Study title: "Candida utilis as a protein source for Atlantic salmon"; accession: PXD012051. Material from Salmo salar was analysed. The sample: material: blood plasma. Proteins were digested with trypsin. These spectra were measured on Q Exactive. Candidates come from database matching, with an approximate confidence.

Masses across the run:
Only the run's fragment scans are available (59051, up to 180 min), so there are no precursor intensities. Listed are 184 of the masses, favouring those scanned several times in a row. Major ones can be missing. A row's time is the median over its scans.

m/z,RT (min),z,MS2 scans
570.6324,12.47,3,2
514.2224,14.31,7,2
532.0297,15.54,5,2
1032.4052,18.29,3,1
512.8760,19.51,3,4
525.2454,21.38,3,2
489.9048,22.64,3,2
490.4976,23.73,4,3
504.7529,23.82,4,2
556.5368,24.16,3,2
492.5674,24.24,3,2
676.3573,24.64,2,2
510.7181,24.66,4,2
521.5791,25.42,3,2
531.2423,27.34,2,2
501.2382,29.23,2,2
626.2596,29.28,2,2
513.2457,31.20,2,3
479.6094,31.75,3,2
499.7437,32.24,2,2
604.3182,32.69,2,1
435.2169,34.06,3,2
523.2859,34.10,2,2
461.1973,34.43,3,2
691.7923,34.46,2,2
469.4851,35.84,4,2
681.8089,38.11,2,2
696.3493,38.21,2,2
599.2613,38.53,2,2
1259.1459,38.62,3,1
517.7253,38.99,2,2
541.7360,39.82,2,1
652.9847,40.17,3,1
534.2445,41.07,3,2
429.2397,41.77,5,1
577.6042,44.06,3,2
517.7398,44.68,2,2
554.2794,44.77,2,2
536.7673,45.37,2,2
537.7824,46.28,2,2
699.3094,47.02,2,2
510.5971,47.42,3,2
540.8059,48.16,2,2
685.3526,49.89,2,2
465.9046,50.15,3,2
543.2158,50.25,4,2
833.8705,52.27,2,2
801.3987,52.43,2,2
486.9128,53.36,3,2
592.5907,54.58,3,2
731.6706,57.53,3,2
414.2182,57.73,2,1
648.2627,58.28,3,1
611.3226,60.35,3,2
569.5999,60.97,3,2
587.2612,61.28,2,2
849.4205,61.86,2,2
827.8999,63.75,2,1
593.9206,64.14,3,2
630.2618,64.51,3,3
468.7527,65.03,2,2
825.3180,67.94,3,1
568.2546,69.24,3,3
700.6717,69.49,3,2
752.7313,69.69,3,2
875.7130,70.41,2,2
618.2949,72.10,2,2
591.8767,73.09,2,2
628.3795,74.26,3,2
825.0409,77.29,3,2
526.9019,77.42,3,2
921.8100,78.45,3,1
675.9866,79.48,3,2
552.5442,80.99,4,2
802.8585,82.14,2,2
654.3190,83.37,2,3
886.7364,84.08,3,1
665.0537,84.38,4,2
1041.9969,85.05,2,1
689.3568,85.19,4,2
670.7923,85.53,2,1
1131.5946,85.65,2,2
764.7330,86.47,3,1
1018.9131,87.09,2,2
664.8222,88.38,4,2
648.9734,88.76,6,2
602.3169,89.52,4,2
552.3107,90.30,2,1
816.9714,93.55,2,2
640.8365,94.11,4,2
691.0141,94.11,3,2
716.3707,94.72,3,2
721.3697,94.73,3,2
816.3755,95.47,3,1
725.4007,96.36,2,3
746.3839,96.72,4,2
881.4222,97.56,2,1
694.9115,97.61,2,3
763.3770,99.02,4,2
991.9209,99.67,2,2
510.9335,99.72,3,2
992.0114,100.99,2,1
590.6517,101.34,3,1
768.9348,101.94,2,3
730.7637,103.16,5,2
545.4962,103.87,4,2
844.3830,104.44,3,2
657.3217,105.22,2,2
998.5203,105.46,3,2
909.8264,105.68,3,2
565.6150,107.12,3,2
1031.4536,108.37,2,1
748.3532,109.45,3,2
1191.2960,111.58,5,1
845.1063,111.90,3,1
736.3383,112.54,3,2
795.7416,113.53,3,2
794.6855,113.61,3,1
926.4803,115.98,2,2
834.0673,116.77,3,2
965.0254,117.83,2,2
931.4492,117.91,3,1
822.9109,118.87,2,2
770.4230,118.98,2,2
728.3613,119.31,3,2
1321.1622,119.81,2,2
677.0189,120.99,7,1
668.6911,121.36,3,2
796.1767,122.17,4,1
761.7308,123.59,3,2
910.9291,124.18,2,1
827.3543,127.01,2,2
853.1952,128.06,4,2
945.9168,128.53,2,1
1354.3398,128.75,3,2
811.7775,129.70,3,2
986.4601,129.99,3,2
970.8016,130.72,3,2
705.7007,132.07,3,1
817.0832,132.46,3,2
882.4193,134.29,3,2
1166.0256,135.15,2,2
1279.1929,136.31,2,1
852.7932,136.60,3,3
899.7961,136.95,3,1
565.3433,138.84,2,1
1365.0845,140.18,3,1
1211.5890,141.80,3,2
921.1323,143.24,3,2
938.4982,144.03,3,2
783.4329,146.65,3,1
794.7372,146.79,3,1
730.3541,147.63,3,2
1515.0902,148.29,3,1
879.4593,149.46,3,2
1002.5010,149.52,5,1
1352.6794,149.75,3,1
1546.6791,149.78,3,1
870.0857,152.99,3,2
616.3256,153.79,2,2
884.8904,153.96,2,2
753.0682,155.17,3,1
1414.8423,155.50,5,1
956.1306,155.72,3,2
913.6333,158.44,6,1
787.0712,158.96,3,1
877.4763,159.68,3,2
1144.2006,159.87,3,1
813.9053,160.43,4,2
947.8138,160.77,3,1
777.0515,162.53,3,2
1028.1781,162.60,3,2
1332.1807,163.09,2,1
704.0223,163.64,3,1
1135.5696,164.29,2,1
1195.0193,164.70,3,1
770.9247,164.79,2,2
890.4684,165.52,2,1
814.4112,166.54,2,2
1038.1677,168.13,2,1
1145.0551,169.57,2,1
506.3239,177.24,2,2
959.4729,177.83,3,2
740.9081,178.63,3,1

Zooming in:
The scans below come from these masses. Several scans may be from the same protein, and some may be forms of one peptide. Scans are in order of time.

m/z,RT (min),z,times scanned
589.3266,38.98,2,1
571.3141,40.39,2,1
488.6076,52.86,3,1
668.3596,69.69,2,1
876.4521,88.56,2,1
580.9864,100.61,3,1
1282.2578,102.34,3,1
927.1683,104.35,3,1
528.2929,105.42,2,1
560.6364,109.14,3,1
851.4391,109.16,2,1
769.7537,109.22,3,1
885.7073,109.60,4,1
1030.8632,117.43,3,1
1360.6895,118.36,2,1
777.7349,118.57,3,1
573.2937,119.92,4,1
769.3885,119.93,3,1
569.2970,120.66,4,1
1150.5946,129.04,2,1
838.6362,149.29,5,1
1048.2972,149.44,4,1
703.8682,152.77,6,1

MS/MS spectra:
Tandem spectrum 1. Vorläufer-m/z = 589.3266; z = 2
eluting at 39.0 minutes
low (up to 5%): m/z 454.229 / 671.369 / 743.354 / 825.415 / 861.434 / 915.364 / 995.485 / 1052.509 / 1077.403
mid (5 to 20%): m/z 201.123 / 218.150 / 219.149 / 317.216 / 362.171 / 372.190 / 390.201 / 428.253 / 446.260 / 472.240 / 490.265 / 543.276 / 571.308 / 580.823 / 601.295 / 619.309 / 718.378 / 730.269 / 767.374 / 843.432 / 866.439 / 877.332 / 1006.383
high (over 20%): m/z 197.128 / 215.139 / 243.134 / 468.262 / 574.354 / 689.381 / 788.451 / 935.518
Match: EIFVDKEVAK, probability 99%
Protein: Complement C3 (LOC106595495, A0A1S3QRL5)
Peak labels: y2-NH3 = 201.123 | a2 = 215.139 | y2 = 218.150 | b2 = 243.134 | y3 = 317.216 | int FVD = 362.171 | b3-H2O = 372.190 | b3 = 390.201 | y4-H2O = 428.253 | y4 = 446.260 | y8++ = 468.262 | b8-NH3++ = 472.240 | int FVDK = 490.265 | y5 = 574.354 | y6-H2O = 671.369 | y6 = 689.381 | y7 = 788.451 | b7 = 861.434 | y8 = 935.518

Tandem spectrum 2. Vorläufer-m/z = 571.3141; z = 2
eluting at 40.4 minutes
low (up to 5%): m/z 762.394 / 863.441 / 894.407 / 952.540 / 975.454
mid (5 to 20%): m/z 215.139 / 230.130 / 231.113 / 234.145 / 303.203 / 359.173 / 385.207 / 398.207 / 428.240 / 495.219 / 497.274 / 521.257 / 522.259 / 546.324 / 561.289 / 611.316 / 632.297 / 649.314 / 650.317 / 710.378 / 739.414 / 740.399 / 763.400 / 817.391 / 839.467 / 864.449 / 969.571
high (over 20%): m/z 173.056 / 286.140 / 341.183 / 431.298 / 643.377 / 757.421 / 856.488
Match: (carb)-EIVNPDKGVK, probability 90%
Protein: Complement C3 (LOC106595495, A0A1S3QRL5)
Peak labels: b1 = 173.056 | b2 = 286.140 | y3 = 303.203 | int PDK = 341.183 | b3 = 385.207 | int PDKG = 398.207 | y4 = 431.298 | int PDKGV = 497.274 | y5 = 546.324 | y6 = 643.377 | y7-H2O = 739.414 | y7-NH3 = 740.399 | y7 = 757.421 | y8-NH3 = 839.467 | y8 = 856.488 | y9-NH3 = 952.540 | y9 = 969.571

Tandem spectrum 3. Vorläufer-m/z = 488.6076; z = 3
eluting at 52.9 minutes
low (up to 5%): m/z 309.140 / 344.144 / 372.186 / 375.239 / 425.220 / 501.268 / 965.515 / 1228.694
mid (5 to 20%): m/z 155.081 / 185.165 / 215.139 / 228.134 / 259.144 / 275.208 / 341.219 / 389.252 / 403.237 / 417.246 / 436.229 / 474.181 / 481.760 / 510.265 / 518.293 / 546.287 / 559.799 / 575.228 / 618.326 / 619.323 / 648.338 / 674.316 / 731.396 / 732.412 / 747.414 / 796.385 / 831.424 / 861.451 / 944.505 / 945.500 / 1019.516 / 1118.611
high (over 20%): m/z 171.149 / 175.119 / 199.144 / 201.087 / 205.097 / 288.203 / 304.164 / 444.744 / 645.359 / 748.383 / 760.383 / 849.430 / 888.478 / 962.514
Match: VVFGVITTENEKK, probability 99%
Protein: Complement C3 (LOC106595495, A0A1S3QRL5)
Peak labels: a2 = 171.149 | b2 = 199.144 | y2 = 275.208 | int VFG = 304.164 | int NEK = 372.186 | a4 = 375.239 | b4 = 403.237 | y7++ = 425.220 | int TENE = 474.181 | y8++ = 481.760 | y4-NH3 = 501.268 | y4 = 518.293 | parent++ = 732.412 | y6 = 748.383 | y7-H2O = 831.424 | y7 = 849.430 | y8-H2O = 944.505 | y8-H2O isotope = 945.500 | y8 = 962.514 | y10 = 1118.611

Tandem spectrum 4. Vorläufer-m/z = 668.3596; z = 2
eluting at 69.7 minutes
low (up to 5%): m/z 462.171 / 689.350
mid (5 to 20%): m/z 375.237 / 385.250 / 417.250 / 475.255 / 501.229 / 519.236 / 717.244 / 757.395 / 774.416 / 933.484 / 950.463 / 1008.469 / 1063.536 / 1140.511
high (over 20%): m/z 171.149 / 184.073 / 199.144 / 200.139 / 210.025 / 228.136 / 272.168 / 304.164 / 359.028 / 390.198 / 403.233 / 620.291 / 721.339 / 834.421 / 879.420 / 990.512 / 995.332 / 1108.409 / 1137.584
Relative to scan 3, the neutral mass is about 128.10 Da lighter. Recurring here: scan 3's b2 and b4. Moved by the same mass: that scan's y4 to 390.198 (y3 here), y6 to 620.291 (y5 here), y7 to 721.339 (y6 here), y8 to 834.421 (y7 here), y10 to 990.512 (y9 here).
Match: VVFGVITTENEK, probability 99%
Protein: Complement C3 (LOC106595495, A0A1S3QRL5)
Peak labels: a2 = 171.149 | b2 = 199.144 | int VFG = 304.164 | a4 = 375.237 | y3 = 390.198 | b4 = 403.233 | int FGVI = 417.250 | y4-H2O = 501.229 | y4 = 519.236 | y5 = 620.291 | y6 = 721.339 | y7 = 834.421 | y8 = 933.484 | y9 = 990.512 | y10 = 1137.584

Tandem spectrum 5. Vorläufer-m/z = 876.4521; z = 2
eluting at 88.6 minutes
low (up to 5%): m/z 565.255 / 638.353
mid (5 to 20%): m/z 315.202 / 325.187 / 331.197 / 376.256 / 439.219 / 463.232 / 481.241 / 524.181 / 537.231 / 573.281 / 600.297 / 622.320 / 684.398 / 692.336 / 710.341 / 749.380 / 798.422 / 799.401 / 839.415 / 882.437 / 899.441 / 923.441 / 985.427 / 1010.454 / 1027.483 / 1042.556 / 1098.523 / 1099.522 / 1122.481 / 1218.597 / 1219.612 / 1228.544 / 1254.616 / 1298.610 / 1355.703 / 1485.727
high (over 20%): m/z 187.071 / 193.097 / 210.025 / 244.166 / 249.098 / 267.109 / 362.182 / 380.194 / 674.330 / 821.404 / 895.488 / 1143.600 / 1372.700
Match: EHITQTFPNIN(-nh3)DLVK, probability 55%; else EHITQTFPN(-nh3)INDLVK, probability 10%; else something unlisted, probability 35%
Localization is not certain.
Protein: Complement C3 (LOC106595495, A0A1S3QRL5), if the peptide is right
Peak labels under the best match: b2-H2O = 249.098 | b2 = 267.109 | int PNI = 325.187 | b3-H2O = 362.182 | b3 = 380.194 | int IN(-nh3)DL = 439.219 | b4-H2O = 463.232 | b4 = 481.241 | int PNIN(-nh3)D = 537.231 | y6 = 684.398 | b6-H2O = 692.336 | b6 = 710.341 | y7 = 798.422 | b7-H2O = 839.415 | y8 = 895.488 | y9 = 1042.556 | y10 = 1143.600 | y11-NH3 = 1254.616 | y12-NH3 = 1355.703 | y12 = 1372.700

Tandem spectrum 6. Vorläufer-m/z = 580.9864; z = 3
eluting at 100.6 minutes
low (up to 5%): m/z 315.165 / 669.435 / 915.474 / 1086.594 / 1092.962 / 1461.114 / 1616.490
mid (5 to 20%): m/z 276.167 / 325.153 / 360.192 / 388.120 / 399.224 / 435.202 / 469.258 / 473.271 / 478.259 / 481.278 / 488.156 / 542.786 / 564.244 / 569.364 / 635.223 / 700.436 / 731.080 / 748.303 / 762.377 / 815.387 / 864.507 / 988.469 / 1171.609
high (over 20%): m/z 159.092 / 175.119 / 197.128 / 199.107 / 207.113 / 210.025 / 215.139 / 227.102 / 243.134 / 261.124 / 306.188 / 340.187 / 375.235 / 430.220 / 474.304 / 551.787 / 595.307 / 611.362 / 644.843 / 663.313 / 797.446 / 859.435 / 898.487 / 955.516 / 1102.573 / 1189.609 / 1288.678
Match: LPEIVSFGTWHVVTR, probability 99%
Protein: Complement C3 (LOC106595495, A0A1S3QRL5)
Peak labels: Imm-W = 159.092 | y1 = 175.119 | int PE-CO = 199.107 | int EI-CO = 215.139 | int PE = 227.102 | int EI = 243.134 | y2 = 276.167 | y5++ = 306.188 | b3 = 340.187 | y3 = 375.235 | y6++ = 399.224 | y8-H2O++ = 469.258 | y4 = 474.304 | y8++ = 478.259 | y9-H2O++ = 542.786 | y9++ = 551.787 | y10++ = 595.307 | y5 = 611.362 | y11++ = 644.843 | y6 = 797.446 | y7 = 898.487 | y8 = 955.516 | y9 = 1102.573 | y10-H2O = 1171.609 | y10 = 1189.609 | y11 = 1288.678

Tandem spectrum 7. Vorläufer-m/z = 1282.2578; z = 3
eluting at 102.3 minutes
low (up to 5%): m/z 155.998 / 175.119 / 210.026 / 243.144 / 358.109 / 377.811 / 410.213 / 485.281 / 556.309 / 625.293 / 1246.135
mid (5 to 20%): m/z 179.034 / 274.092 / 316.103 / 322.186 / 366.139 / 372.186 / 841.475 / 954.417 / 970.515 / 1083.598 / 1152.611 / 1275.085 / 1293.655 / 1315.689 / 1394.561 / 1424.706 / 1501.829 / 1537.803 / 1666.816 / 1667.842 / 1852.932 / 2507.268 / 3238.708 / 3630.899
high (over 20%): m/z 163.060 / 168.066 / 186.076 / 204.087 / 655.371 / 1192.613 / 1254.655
Match: no peptide assigned

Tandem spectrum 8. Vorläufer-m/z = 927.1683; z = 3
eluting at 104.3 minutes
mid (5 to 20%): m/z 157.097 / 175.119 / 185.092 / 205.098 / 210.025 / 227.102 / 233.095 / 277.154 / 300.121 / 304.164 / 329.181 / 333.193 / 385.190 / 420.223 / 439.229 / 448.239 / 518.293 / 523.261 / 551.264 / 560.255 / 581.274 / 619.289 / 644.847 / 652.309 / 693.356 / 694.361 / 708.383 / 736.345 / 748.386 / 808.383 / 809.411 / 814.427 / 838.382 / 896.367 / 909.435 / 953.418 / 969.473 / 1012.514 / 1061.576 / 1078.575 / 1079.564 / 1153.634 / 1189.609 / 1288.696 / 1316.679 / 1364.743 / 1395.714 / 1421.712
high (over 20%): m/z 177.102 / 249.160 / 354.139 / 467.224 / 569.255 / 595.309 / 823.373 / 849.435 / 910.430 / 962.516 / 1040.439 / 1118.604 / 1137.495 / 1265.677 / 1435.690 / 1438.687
Relative to scan 3, this peptide measures about 1315.68 Da heavier. Shared peaks include scan 3's y4, y6, y7, y8 and y10.
Match: YLYGKIVTGTGYVVFGVITTENEKK, probability 90%
Protein: Complement C3 (LOC106595495, A0A1S3QRL5)
Peak labels: a2 = 249.160 | b2 = 277.154 | b5-H2O++ = 304.164 | y4 = 518.293 | b13++ = 708.383 | y6 = 748.386 | y7 = 849.435 | y8 = 962.516 | y9 = 1061.576 | b10-NH3 = 1079.564 | y10 = 1118.604 | b11 = 1153.634 | y11 = 1265.677 | a12 = 1288.696 | b12 = 1316.679 | y12 = 1364.743

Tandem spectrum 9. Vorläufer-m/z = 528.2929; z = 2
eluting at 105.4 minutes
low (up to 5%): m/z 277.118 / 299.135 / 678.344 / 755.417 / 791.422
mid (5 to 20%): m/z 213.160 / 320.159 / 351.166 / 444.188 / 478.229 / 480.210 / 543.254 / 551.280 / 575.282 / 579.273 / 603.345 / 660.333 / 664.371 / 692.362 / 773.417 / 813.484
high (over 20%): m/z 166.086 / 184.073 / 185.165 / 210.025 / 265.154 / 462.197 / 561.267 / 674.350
Match: IVTGTGYVVF, probability 80%; else something unlisted, probability 20%
Protein: Complement C3 (LOC106595495, A0A1S3QRL5), if the peptide is right
Peak labels: y1 = 166.086 | a2 = 185.165 | b2 = 213.160 | y2 = 265.154 | int GYV = 320.159 | b7-H2O = 674.350 | b7 = 692.362 | b8-H2O = 773.417 | b8 = 791.422

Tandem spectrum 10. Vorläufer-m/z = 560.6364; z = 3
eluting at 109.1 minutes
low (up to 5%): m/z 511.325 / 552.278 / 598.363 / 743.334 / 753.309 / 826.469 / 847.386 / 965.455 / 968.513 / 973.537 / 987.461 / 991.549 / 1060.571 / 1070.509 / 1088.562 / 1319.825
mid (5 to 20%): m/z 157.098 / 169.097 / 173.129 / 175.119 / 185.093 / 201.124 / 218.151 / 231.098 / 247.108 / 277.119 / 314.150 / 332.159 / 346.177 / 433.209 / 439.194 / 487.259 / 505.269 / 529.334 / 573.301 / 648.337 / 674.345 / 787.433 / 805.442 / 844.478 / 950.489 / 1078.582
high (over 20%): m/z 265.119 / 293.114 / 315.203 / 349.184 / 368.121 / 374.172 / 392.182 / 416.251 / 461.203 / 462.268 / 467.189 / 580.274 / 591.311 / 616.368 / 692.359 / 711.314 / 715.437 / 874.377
Match: EYVLPSFEVSLTPAK, probability 99%
Protein: Complement C3 (LOC106595495, A0A1S3QRL5)
Peak labels: y2-NH3 = 201.124 | y2 = 218.151 | a2 = 265.119 | b2 = 293.114 | int PSF-H2O = 314.150 | y3 = 315.203 | int PSF = 332.159 | b3-H2O = 374.172 | b3 = 392.182 | y4 = 416.251 | int PSFE = 461.203 | b4-H2O = 487.259 | b4 = 505.269 | y5-H2O = 511.325 | y5 = 529.334 | y6-H2O = 598.363 | y6 = 616.368 | y7 = 715.437 | y8-H2O = 826.469 | y8 = 844.478 | b8 = 965.455 | y9-H2O = 973.537 | y9 = 991.549 | y10-H2O = 1060.571 | y10 = 1078.582
Likely interfering peptide: DDHVLMYLTELSSR (3+), giving y1 = 175.119 | y3 = 349.184 | b3 = 368.121 | y4 = 462.268 | b4 = 467.189 | b5 = 580.274 | y5 = 591.311 | y6 = 692.359 | b6 = 711.314 | y7 = 805.442 | b7 = 874.377 | y8 = 968.513 | b8 = 987.461

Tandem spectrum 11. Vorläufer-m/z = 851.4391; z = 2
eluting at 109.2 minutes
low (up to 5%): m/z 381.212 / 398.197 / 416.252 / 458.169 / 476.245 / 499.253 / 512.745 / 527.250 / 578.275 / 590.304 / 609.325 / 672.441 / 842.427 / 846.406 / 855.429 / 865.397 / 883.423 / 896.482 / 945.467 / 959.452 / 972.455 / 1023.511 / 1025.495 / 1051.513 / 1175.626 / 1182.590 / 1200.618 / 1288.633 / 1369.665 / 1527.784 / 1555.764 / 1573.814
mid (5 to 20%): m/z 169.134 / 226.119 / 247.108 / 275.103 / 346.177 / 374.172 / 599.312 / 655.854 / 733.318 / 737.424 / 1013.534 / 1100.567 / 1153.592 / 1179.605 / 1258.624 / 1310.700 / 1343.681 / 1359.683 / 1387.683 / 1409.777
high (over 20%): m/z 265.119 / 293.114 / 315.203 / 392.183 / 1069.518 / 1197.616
Relative to scan 10, the neutral mass is about 21.98 Da heavier. Recurring here: that scan's b2, b3, y3 and y4. Shifted by that mass: that scan's y9 to 1013.534, y10 to 1100.567.
Match: EYVLPSFEVSLTPAK with a sodium ion in place of a proton (+21.982 Da); the site is not settled, probability 90%
Protein: Complement C3 (LOC106595495, A0A1S3QRL5)
Peak labels: a2 = 265.119 | b2-H2O = 275.103 | b2 = 293.114 | y3 = 315.203 | b3-H2O = 374.172 | b3 = 392.183 | y4 = 416.252 | y11-H2O++ = 590.304 | y11++ = 599.312 | y12++ = 655.854 | y9 = 1013.534 | y10 = 1100.567 | y11-H2O = 1179.605 | y11 = 1197.616 | y12 = 1310.700 | a12 = 1359.683 | b12-H2O = 1369.665 | b12 = 1387.683 | y13 = 1409.777 | a14 = 1527.784 | b14 = 1555.764

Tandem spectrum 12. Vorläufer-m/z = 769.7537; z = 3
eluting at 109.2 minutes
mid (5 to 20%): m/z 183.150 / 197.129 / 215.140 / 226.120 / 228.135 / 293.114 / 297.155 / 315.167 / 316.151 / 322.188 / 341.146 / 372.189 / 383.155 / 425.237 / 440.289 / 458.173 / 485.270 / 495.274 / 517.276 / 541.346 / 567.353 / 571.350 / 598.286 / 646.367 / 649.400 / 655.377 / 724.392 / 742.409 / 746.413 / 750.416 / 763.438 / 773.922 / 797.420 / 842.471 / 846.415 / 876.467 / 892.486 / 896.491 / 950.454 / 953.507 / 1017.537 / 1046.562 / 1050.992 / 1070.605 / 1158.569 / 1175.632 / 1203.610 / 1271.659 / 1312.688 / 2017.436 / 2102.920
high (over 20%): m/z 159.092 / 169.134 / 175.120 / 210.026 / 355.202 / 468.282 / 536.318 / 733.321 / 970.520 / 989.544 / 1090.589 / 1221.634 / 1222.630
Match: NKEIAVSVEIMTPENITIFR at M+3, probability 99%
Protein: Complement C3 (LOC106595495, A0A1S3QRL5)
Peak labels: y1 = 175.120 | int IT-H2O = 197.129 | int IT = 215.140 | b2-NH3 = 226.120 | int NI = 228.135 | int SVE = 316.151 | y2 = 322.188 | int PEN = 341.146 | b3 = 372.189 | b4 = 485.270 | y8++ = 495.274 | y4 = 536.318 | y5 = 649.400 | b6 = 655.377 | b7-H2O = 724.392 | b7 = 742.409 | y6-NH3 = 746.413 | y6 = 763.438 | y7 = 892.486 | b9-NH3 = 953.507 | b9 = 970.520 | y8 = 989.544 | y9 = 1090.589 | y10-H2O = 1203.610 | y10 = 1221.634 | y10 isotope = 1222.630

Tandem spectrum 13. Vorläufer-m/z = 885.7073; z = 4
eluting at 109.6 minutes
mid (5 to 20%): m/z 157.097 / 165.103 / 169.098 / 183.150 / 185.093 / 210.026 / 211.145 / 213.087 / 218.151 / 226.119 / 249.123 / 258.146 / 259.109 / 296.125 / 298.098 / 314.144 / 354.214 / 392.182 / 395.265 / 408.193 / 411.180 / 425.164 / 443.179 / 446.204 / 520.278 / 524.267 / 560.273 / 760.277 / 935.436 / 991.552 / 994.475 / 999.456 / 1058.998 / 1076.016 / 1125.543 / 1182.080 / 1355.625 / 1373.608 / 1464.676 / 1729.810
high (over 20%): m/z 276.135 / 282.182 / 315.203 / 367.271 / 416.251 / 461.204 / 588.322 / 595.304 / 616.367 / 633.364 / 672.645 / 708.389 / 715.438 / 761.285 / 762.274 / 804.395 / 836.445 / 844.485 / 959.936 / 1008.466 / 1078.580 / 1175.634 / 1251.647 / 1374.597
Match: FQSTPQ(deam)KTFSSDFEVKEYVLPSFEVSLTPAK at M+2, probability 85%; else something unlisted, probability 15%
Protein: Complement C3 (LOC106595495, A0A1S3QRL5)
Peak labels: y2 = 218.151 | b2-NH3 = 259.109 | b2 = 276.135 | y3 = 315.203 | int EYV = 392.182 | y4 = 416.251 | b4-H2O = 446.204 | int PSFE = 461.204 | int VKEY = 520.278 | int PSFEV = 560.273 | y11++ = 588.322 | y6 = 616.367 | y7 = 715.438 | y8 = 844.485 | y9 = 991.552 | b17++ = 994.475 | b18++ = 1076.016 | y10 = 1078.580 | b19++ = 1125.543 | y11 = 1175.634 | b20++ = 1182.080 | b12 = 1355.625

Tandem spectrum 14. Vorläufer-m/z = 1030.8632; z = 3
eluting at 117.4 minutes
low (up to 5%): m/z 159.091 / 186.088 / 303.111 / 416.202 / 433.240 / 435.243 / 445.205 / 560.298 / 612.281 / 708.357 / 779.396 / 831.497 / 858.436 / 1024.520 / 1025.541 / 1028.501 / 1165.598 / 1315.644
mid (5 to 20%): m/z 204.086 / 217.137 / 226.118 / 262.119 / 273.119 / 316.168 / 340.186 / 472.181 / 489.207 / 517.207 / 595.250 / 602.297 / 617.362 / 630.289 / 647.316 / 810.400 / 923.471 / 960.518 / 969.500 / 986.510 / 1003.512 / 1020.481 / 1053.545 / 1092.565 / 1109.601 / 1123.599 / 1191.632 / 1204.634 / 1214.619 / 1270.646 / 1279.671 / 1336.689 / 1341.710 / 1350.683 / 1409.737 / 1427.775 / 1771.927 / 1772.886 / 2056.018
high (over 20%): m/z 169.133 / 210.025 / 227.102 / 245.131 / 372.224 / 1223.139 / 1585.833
Match: SGQFNLPEIVSFGTWHVVTRFQSTPQK, probability 90%
Protein: Complement C3 (LOC106595495, A0A1S3QRL5)
Peak labels: Imm-W = 159.091 | b3 = 273.119 | int LPE = 340.186 | y3 = 372.224 | b5-NH3 = 517.207 | y5 = 560.298 | b6-NH3 = 630.289 | b6 = 647.316 | b9 = 986.510 | y17++ = 1003.512 | y9 = 1092.565 | y19++ = 1109.601 | y20-NH3++ = 1165.598 | y10 = 1191.632 | y24++ = 1409.737 | y12 = 1427.775 | y15 = 1771.927

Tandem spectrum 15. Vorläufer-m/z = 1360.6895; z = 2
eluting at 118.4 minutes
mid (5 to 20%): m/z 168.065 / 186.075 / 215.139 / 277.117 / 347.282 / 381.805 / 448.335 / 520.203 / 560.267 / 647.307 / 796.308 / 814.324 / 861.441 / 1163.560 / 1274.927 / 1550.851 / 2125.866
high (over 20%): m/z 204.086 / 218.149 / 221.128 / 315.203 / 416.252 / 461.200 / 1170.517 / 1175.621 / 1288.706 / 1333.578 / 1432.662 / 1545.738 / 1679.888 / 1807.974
Against scan 10, this peptide measures about 1040.48 Da heavier. Shared peaks include scan 10's y2, y3 and y4. Shifted by that mass: scan 10's b2 to 1333.578 (b11 here), b3 to 1432.662 (b12 here), b4 to 1545.738 (b13 here).
Match: TFSSDFEVKEYVLPSFEVSLTPAK, probability 90%
Protein: Complement C3 (LOC106595495, A0A1S3QRL5)
Peak labels: int LT = 215.139 | y2 = 218.149 | a2 = 221.128 | int FE = 277.117 | y3 = 315.203 | y4 = 416.252 | int PSFE = 461.200 | b5-H2O = 520.203 | int PSFEV = 560.267 | b7-H2O = 796.308 | b7 = 814.324 | b10 = 1170.517 | y11 = 1175.621 | y12 = 1288.706 | b11 = 1333.578 | b12 = 1432.662 | b13 = 1545.738 | y14 = 1550.851 | y15 = 1679.888 | y16 = 1807.974

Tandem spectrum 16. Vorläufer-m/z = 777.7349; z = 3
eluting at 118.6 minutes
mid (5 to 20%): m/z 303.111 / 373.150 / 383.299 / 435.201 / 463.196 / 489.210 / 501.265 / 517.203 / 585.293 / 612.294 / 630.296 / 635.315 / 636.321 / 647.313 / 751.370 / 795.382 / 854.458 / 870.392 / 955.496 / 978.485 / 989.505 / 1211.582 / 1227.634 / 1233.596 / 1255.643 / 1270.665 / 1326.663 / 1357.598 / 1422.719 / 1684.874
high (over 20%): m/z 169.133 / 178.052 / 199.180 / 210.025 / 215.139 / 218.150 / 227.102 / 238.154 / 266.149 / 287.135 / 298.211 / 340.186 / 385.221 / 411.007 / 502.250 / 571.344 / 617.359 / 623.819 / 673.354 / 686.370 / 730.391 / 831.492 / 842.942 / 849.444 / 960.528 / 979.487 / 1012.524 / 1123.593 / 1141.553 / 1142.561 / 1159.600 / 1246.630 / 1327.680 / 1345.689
Match: SGQFNLPEIVSFGTWH(cam)VVTR, probability 35%; else something unlisted, probability 65%
Protein: Complement C3 (LOC106595495, A0A1S3QRL5), if the peptide is right
Peak labels: int LPE = 340.186 | b5-NH3 = 517.203 | y10++ = 623.819 | b6 = 647.313 | y11++ = 673.354 | y14++ = 842.942 | y6 = 854.458 | y8 = 1012.524 | y9-NH3 = 1142.561 | y9 = 1159.600 | y10 = 1246.630 | y11-H2O = 1327.680 | y11 = 1345.689 | y14 = 1684.874

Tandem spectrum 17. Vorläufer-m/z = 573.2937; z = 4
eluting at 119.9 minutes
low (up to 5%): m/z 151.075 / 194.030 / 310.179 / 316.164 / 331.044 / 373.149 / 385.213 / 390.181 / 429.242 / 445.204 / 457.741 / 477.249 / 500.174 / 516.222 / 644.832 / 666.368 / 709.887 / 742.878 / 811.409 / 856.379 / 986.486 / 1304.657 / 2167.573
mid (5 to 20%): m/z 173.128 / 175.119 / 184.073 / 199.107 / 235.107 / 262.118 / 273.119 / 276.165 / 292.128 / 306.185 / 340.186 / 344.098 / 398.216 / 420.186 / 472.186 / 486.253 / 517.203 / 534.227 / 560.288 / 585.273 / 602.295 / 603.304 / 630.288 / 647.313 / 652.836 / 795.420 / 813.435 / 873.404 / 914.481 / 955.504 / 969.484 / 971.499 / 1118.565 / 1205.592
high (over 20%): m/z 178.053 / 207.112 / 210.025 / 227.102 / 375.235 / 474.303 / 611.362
Against scan 6, this peptide measures about 549.21 Da heavier. Recurring here: scan 6's y1, y2, y3, y4, y5 and y5++.
Match: SGQFNLPEIVSFGTW(ox)HVVTR, probability 75%; else something unlisted, probability 25%
Protein: Complement C3 (LOC106595495, A0A1S3QRL5), if the peptide is right
Peak labels: y1 = 175.119 | int PE-CO = 199.107 | int SF-CO = 207.112 | int PE = 227.102 | int SF = 235.107 | int FN = 262.118 | b3 = 273.119 | y2 = 276.165 | int SFG = 292.128 | y5++ = 306.185 | int LPE = 340.186 | y3 = 375.235 | y6-H2O++ = 398.216 | b4 = 420.186 | y7++ = 457.741 | y4 = 474.303 | y8-H2O++ = 477.249 | y8++ = 486.253 | b5-H2O = 516.222 | b5-NH3 = 517.203 | b5 = 534.227 | y10++ = 603.304 | y5 = 611.362 | b6-NH3 = 630.288 | b6 = 647.313 | y11++ = 652.836 | y6-H2O = 795.420 | y6 = 813.435 | b8-NH3 = 856.379 | b8 = 873.404 | y7 = 914.481 | y8 = 971.499 | b9 = 986.486 | y9 = 1118.565 | y10 = 1205.592 | y11 = 1304.657

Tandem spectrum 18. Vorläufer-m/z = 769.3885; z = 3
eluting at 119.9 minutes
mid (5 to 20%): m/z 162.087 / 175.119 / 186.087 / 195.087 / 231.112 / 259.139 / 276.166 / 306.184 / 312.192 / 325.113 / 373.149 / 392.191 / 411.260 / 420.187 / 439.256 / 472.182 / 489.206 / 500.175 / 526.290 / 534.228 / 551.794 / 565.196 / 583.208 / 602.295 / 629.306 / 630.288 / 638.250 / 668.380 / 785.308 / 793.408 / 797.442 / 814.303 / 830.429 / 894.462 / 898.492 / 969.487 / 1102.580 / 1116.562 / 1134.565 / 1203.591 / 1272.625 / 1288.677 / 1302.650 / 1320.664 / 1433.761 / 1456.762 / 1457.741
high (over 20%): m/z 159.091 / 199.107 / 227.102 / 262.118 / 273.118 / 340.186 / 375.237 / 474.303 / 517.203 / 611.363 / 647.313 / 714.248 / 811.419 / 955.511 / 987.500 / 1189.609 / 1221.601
Match: not identified

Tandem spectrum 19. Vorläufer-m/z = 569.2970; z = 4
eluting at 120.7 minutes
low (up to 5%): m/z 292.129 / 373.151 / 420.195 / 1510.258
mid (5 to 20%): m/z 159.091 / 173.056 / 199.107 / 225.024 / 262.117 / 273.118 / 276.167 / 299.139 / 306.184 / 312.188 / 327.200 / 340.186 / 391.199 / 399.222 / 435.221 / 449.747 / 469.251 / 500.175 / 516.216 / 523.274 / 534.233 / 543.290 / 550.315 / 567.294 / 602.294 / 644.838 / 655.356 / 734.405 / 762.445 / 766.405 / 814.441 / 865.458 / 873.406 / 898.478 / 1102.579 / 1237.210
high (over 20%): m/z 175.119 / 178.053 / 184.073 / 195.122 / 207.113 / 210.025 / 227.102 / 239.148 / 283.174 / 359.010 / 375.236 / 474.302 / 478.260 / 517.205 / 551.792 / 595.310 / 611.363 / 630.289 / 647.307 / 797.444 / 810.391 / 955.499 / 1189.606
Relative to scan 6, the neutral mass is about 533.22 Da heavier. Shared peaks include that scan's y7, y8, y8++, y9, y9++, y10, y10++ and y11++. Moved by the same mass: that scan's b3 to 873.406 (b8 here).
Match: SGQFNLPEIVSFGTWHVVTR, probability 99%
Protein: Complement C3 (LOC106595495, A0A1S3QRL5)
Peak labels: Imm-W = 159.091 | y1 = 175.119 | int PE-CO = 199.107 | int PE = 227.102 | int FN = 262.117 | b3 = 273.118 | y2 = 276.167 | int SFG = 292.129 | y5++ = 306.184 | int LPE = 340.186 | y3 = 375.236 | int VSFG = 391.199 | y6++ = 399.222 | b4 = 420.195 | y7++ = 449.747 | y8-H2O++ = 469.251 | y4 = 474.302 | y8++ = 478.260 | b5-H2O = 516.216 | b5-NH3 = 517.205 | b5 = 534.233 | y14+++ = 543.290 | y9++ = 551.792 | y10++ = 595.310 | y5 = 611.363 | b6-NH3 = 630.289 | y11++ = 644.838 | b6 = 647.307 | y6 = 797.444 | y14++ = 814.441 | b8 = 873.406 | y7 = 898.478 | y8 = 955.499 | y9 = 1102.579 | y10 = 1189.606

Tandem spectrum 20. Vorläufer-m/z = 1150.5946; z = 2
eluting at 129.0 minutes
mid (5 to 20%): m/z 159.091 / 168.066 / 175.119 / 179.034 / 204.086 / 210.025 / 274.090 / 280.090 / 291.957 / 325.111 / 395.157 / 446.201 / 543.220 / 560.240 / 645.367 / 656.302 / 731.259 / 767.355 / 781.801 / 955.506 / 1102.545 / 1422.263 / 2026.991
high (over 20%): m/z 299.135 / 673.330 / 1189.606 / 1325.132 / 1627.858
Match: (+26)-SGQFNLPEIVSFGTWHVVTR, probability 35%; else something unlisted, probability 65%
Protein: Complement C3 (LOC106595495, A0A1S3QRL5), if the peptide is right
Peak labels: Imm-W = 159.091 | y1 = 175.119 | b3 = 299.135 | b4 = 446.201 | b5-NH3 = 543.220 | b5 = 560.240 | b6-NH3 = 656.302 | b6 = 673.330 | y8 = 955.506 | y10 = 1189.606 | y14 = 1627.858

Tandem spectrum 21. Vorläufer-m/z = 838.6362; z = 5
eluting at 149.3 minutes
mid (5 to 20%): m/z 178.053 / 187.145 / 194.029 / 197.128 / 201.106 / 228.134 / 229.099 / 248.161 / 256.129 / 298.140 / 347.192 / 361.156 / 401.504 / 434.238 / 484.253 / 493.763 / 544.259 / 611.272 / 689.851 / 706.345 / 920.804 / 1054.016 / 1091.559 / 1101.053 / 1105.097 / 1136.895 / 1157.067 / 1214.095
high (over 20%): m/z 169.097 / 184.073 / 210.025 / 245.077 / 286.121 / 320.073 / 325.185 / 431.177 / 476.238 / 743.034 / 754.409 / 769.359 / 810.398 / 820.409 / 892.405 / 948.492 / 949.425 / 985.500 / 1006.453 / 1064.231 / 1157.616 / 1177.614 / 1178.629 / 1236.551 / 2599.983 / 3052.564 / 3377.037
Match: KEHITQTFPNINDLVKQSIFISVSVLTEGGGEMVEAEK at M+1, probability 80%; else something unlisted, probability 20%
Protein: Complement C3 (LOC106595495, A0A1S3QRL5), if the peptide is right
Peak labels: int PNI = 325.185 | y3 = 347.192 | y4 = 476.238 | b8-H2O++ = 484.253 | y6 = 706.345 | y8 = 892.405 | y9 = 949.425 | b8 = 985.500 | y10 = 1006.453 | y21++ = 1091.559 | b20++ = 1177.614 | y12 = 1236.551

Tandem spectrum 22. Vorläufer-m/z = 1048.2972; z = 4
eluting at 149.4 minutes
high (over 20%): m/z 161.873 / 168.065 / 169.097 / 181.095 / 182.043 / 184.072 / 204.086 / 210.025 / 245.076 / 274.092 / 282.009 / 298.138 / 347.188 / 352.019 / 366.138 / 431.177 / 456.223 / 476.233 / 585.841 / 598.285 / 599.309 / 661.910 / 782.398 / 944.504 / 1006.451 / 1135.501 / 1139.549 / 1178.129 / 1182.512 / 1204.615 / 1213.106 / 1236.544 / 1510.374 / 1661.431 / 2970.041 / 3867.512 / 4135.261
Match: KEHITQTFPNINDLVKQSIFISVSVLTEGGGEMVEAEK at M+2, probability 30%; else KEHITQTFPN(deam)INDLVKQSIFISVSVLTEGGGEMVEAEK at M+1, probability 20%; else KEHITQTFPNIN(deam)DLVKQSIFISVSVLTEGGGEMVEAEK at M+1, probability 5%; else something unlisted, probability 45%
The 1 Da shift has two readings: isotope or deamidation.
Protein: Complement C3 (LOC106595495, A0A1S3QRL5), if the peptide is right
Peak labels under the best match: y3 = 347.188 | y4 = 476.233 | y10 = 1006.451 | y11 = 1135.501 | y12 = 1236.544

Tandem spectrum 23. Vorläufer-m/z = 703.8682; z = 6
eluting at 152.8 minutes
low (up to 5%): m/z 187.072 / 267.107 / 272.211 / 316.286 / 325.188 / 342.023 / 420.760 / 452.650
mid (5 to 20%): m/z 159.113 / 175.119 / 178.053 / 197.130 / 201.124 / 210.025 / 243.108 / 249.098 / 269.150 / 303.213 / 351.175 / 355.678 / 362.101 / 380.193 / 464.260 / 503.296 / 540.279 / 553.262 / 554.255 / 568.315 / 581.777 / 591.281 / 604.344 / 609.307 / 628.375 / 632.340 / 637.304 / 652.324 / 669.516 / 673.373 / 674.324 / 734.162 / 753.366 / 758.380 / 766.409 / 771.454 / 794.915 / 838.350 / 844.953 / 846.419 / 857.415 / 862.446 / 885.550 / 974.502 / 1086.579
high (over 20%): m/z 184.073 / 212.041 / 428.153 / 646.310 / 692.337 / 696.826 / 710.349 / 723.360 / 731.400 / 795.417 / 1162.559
Match: EHITQTFPNINDLVKQSIFISVSVLTEGGGEMVEAEKR at M+2, probability 80%; else something unlisted, probability 20%
Protein: Complement C3 (LOC106595495, A0A1S3QRL5), if the peptide is right
Peak labels: y1 = 175.119 | b2-H2O = 249.098 | b2 = 267.107 | y2 = 303.213 | int PNI = 325.188 | b6++ = 355.678 | b3 = 380.193 | y4 = 503.296 | y10++ = 553.262 | int PNIND = 554.255 | y11++ = 581.777 | b5-H2O = 591.281 | b5 = 609.307 | y5 = 632.340 | y12-H2O++ = 637.304 | y12++ = 646.310 | b6-H2O = 692.337 | y13++ = 696.826 | b6 = 710.349 | y6 = 731.400 | y14++ = 753.366 | y16++ = 846.419 | b7 = 857.415 | y7 = 862.446 | y27+++ = 974.502 | y11 = 1162.559

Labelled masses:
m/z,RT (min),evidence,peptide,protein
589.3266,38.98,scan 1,EIFVDKEVAK,Complement C3 (A0A1S3QRL5)
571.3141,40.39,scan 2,(carb)-EIVNPDKGVK,Complement C3 (A0A1S3QRL5)
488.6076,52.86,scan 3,VVFGVITTENEKK,Complement C3 (A0A1S3QRL5)
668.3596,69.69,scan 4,VVFGVITTENEK,Complement C3 (A0A1S3QRL5)
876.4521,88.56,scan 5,EHITQTFPNIN(-nh3)DLVK (uncertain),"Complement C3 (A0A1S3QRL5), if the peptide is right"
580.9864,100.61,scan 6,LPEIVSFGTWHVVTR,Complement C3 (A0A1S3QRL5)
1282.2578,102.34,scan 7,not assigned,-
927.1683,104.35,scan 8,YLYGKIVTGTGYVVFGVITTENEKK,Complement C3 (A0A1S3QRL5)
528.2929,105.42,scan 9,IVTGTGYVVF (uncertain),"Complement C3 (A0A1S3QRL5), if the peptide is right"
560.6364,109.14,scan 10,EYVLPSFEVSLTPAK,Complement C3 (A0A1S3QRL5)
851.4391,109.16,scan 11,EYVLPSFEVSLTPAK + a sodium ion in place of a proton (+21.982 Da) (site open),Complement C3 (A0A1S3QRL5)
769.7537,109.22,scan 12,NKEIAVSVEIMTPENITIFR at M+3,Complement C3 (A0A1S3QRL5)
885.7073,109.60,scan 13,FQSTPQ(deam)KTFSSDFEVKEYVLPSFEVSLTPAK at M+2,Complement C3 (A0A1S3QRL5)
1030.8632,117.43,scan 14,SGQFNLPEIVSFGTWHVVTRFQSTPQK,Complement C3 (A0A1S3QRL5)
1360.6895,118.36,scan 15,TFSSDFEVKEYVLPSFEVSLTPAK,Complement C3 (A0A1S3QRL5)
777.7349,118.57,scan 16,SGQFNLPEIVSFGTWH(cam)VVTR (only a guess),"Complement C3 (A0A1S3QRL5), if the peptide is right"
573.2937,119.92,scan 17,SGQFNLPEIVSFGTW(ox)HVVTR (uncertain),"Complement C3 (A0A1S3QRL5), if the peptide is right"
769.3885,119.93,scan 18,not assigned,-
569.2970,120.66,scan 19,SGQFNLPEIVSFGTWHVVTR,Complement C3 (A0A1S3QRL5)
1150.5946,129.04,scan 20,(+26)-SGQFNLPEIVSFGTWHVVTR (only a guess),"Complement C3 (A0A1S3QRL5), if the peptide is right"
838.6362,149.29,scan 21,KEHITQTFPNINDLVKQSIFISVSVLTEGGGEMVEAEK at M+1 (uncertain),"Complement C3 (A0A1S3QRL5), if the peptide is right"
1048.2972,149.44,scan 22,KEHITQTFPNINDLVKQSIFISVSVLTEGGGEMVEAEK at M+2 (only a guess),"Complement C3 (A0A1S3QRL5), if the peptide is right"
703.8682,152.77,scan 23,EHITQTFPNINDLVKQSIFISVSVLTEGGGEMVEAEKR at M+2 (uncertain),"Complement C3 (A0A1S3QRL5), if the peptide is right"

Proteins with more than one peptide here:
- Scans 1, 2, 3, 4, 6, 8, 10, 11, 12, 13, 14, 15 and 19: 12 peptides of Complement C3 (LOC106595495, A0A1S3QRL5). These scans cover residues 165-255 and 273-297 of its 1664 residues. Scans 5, 9, 16, 17, 20, 21, 22 and 23 may belong here too.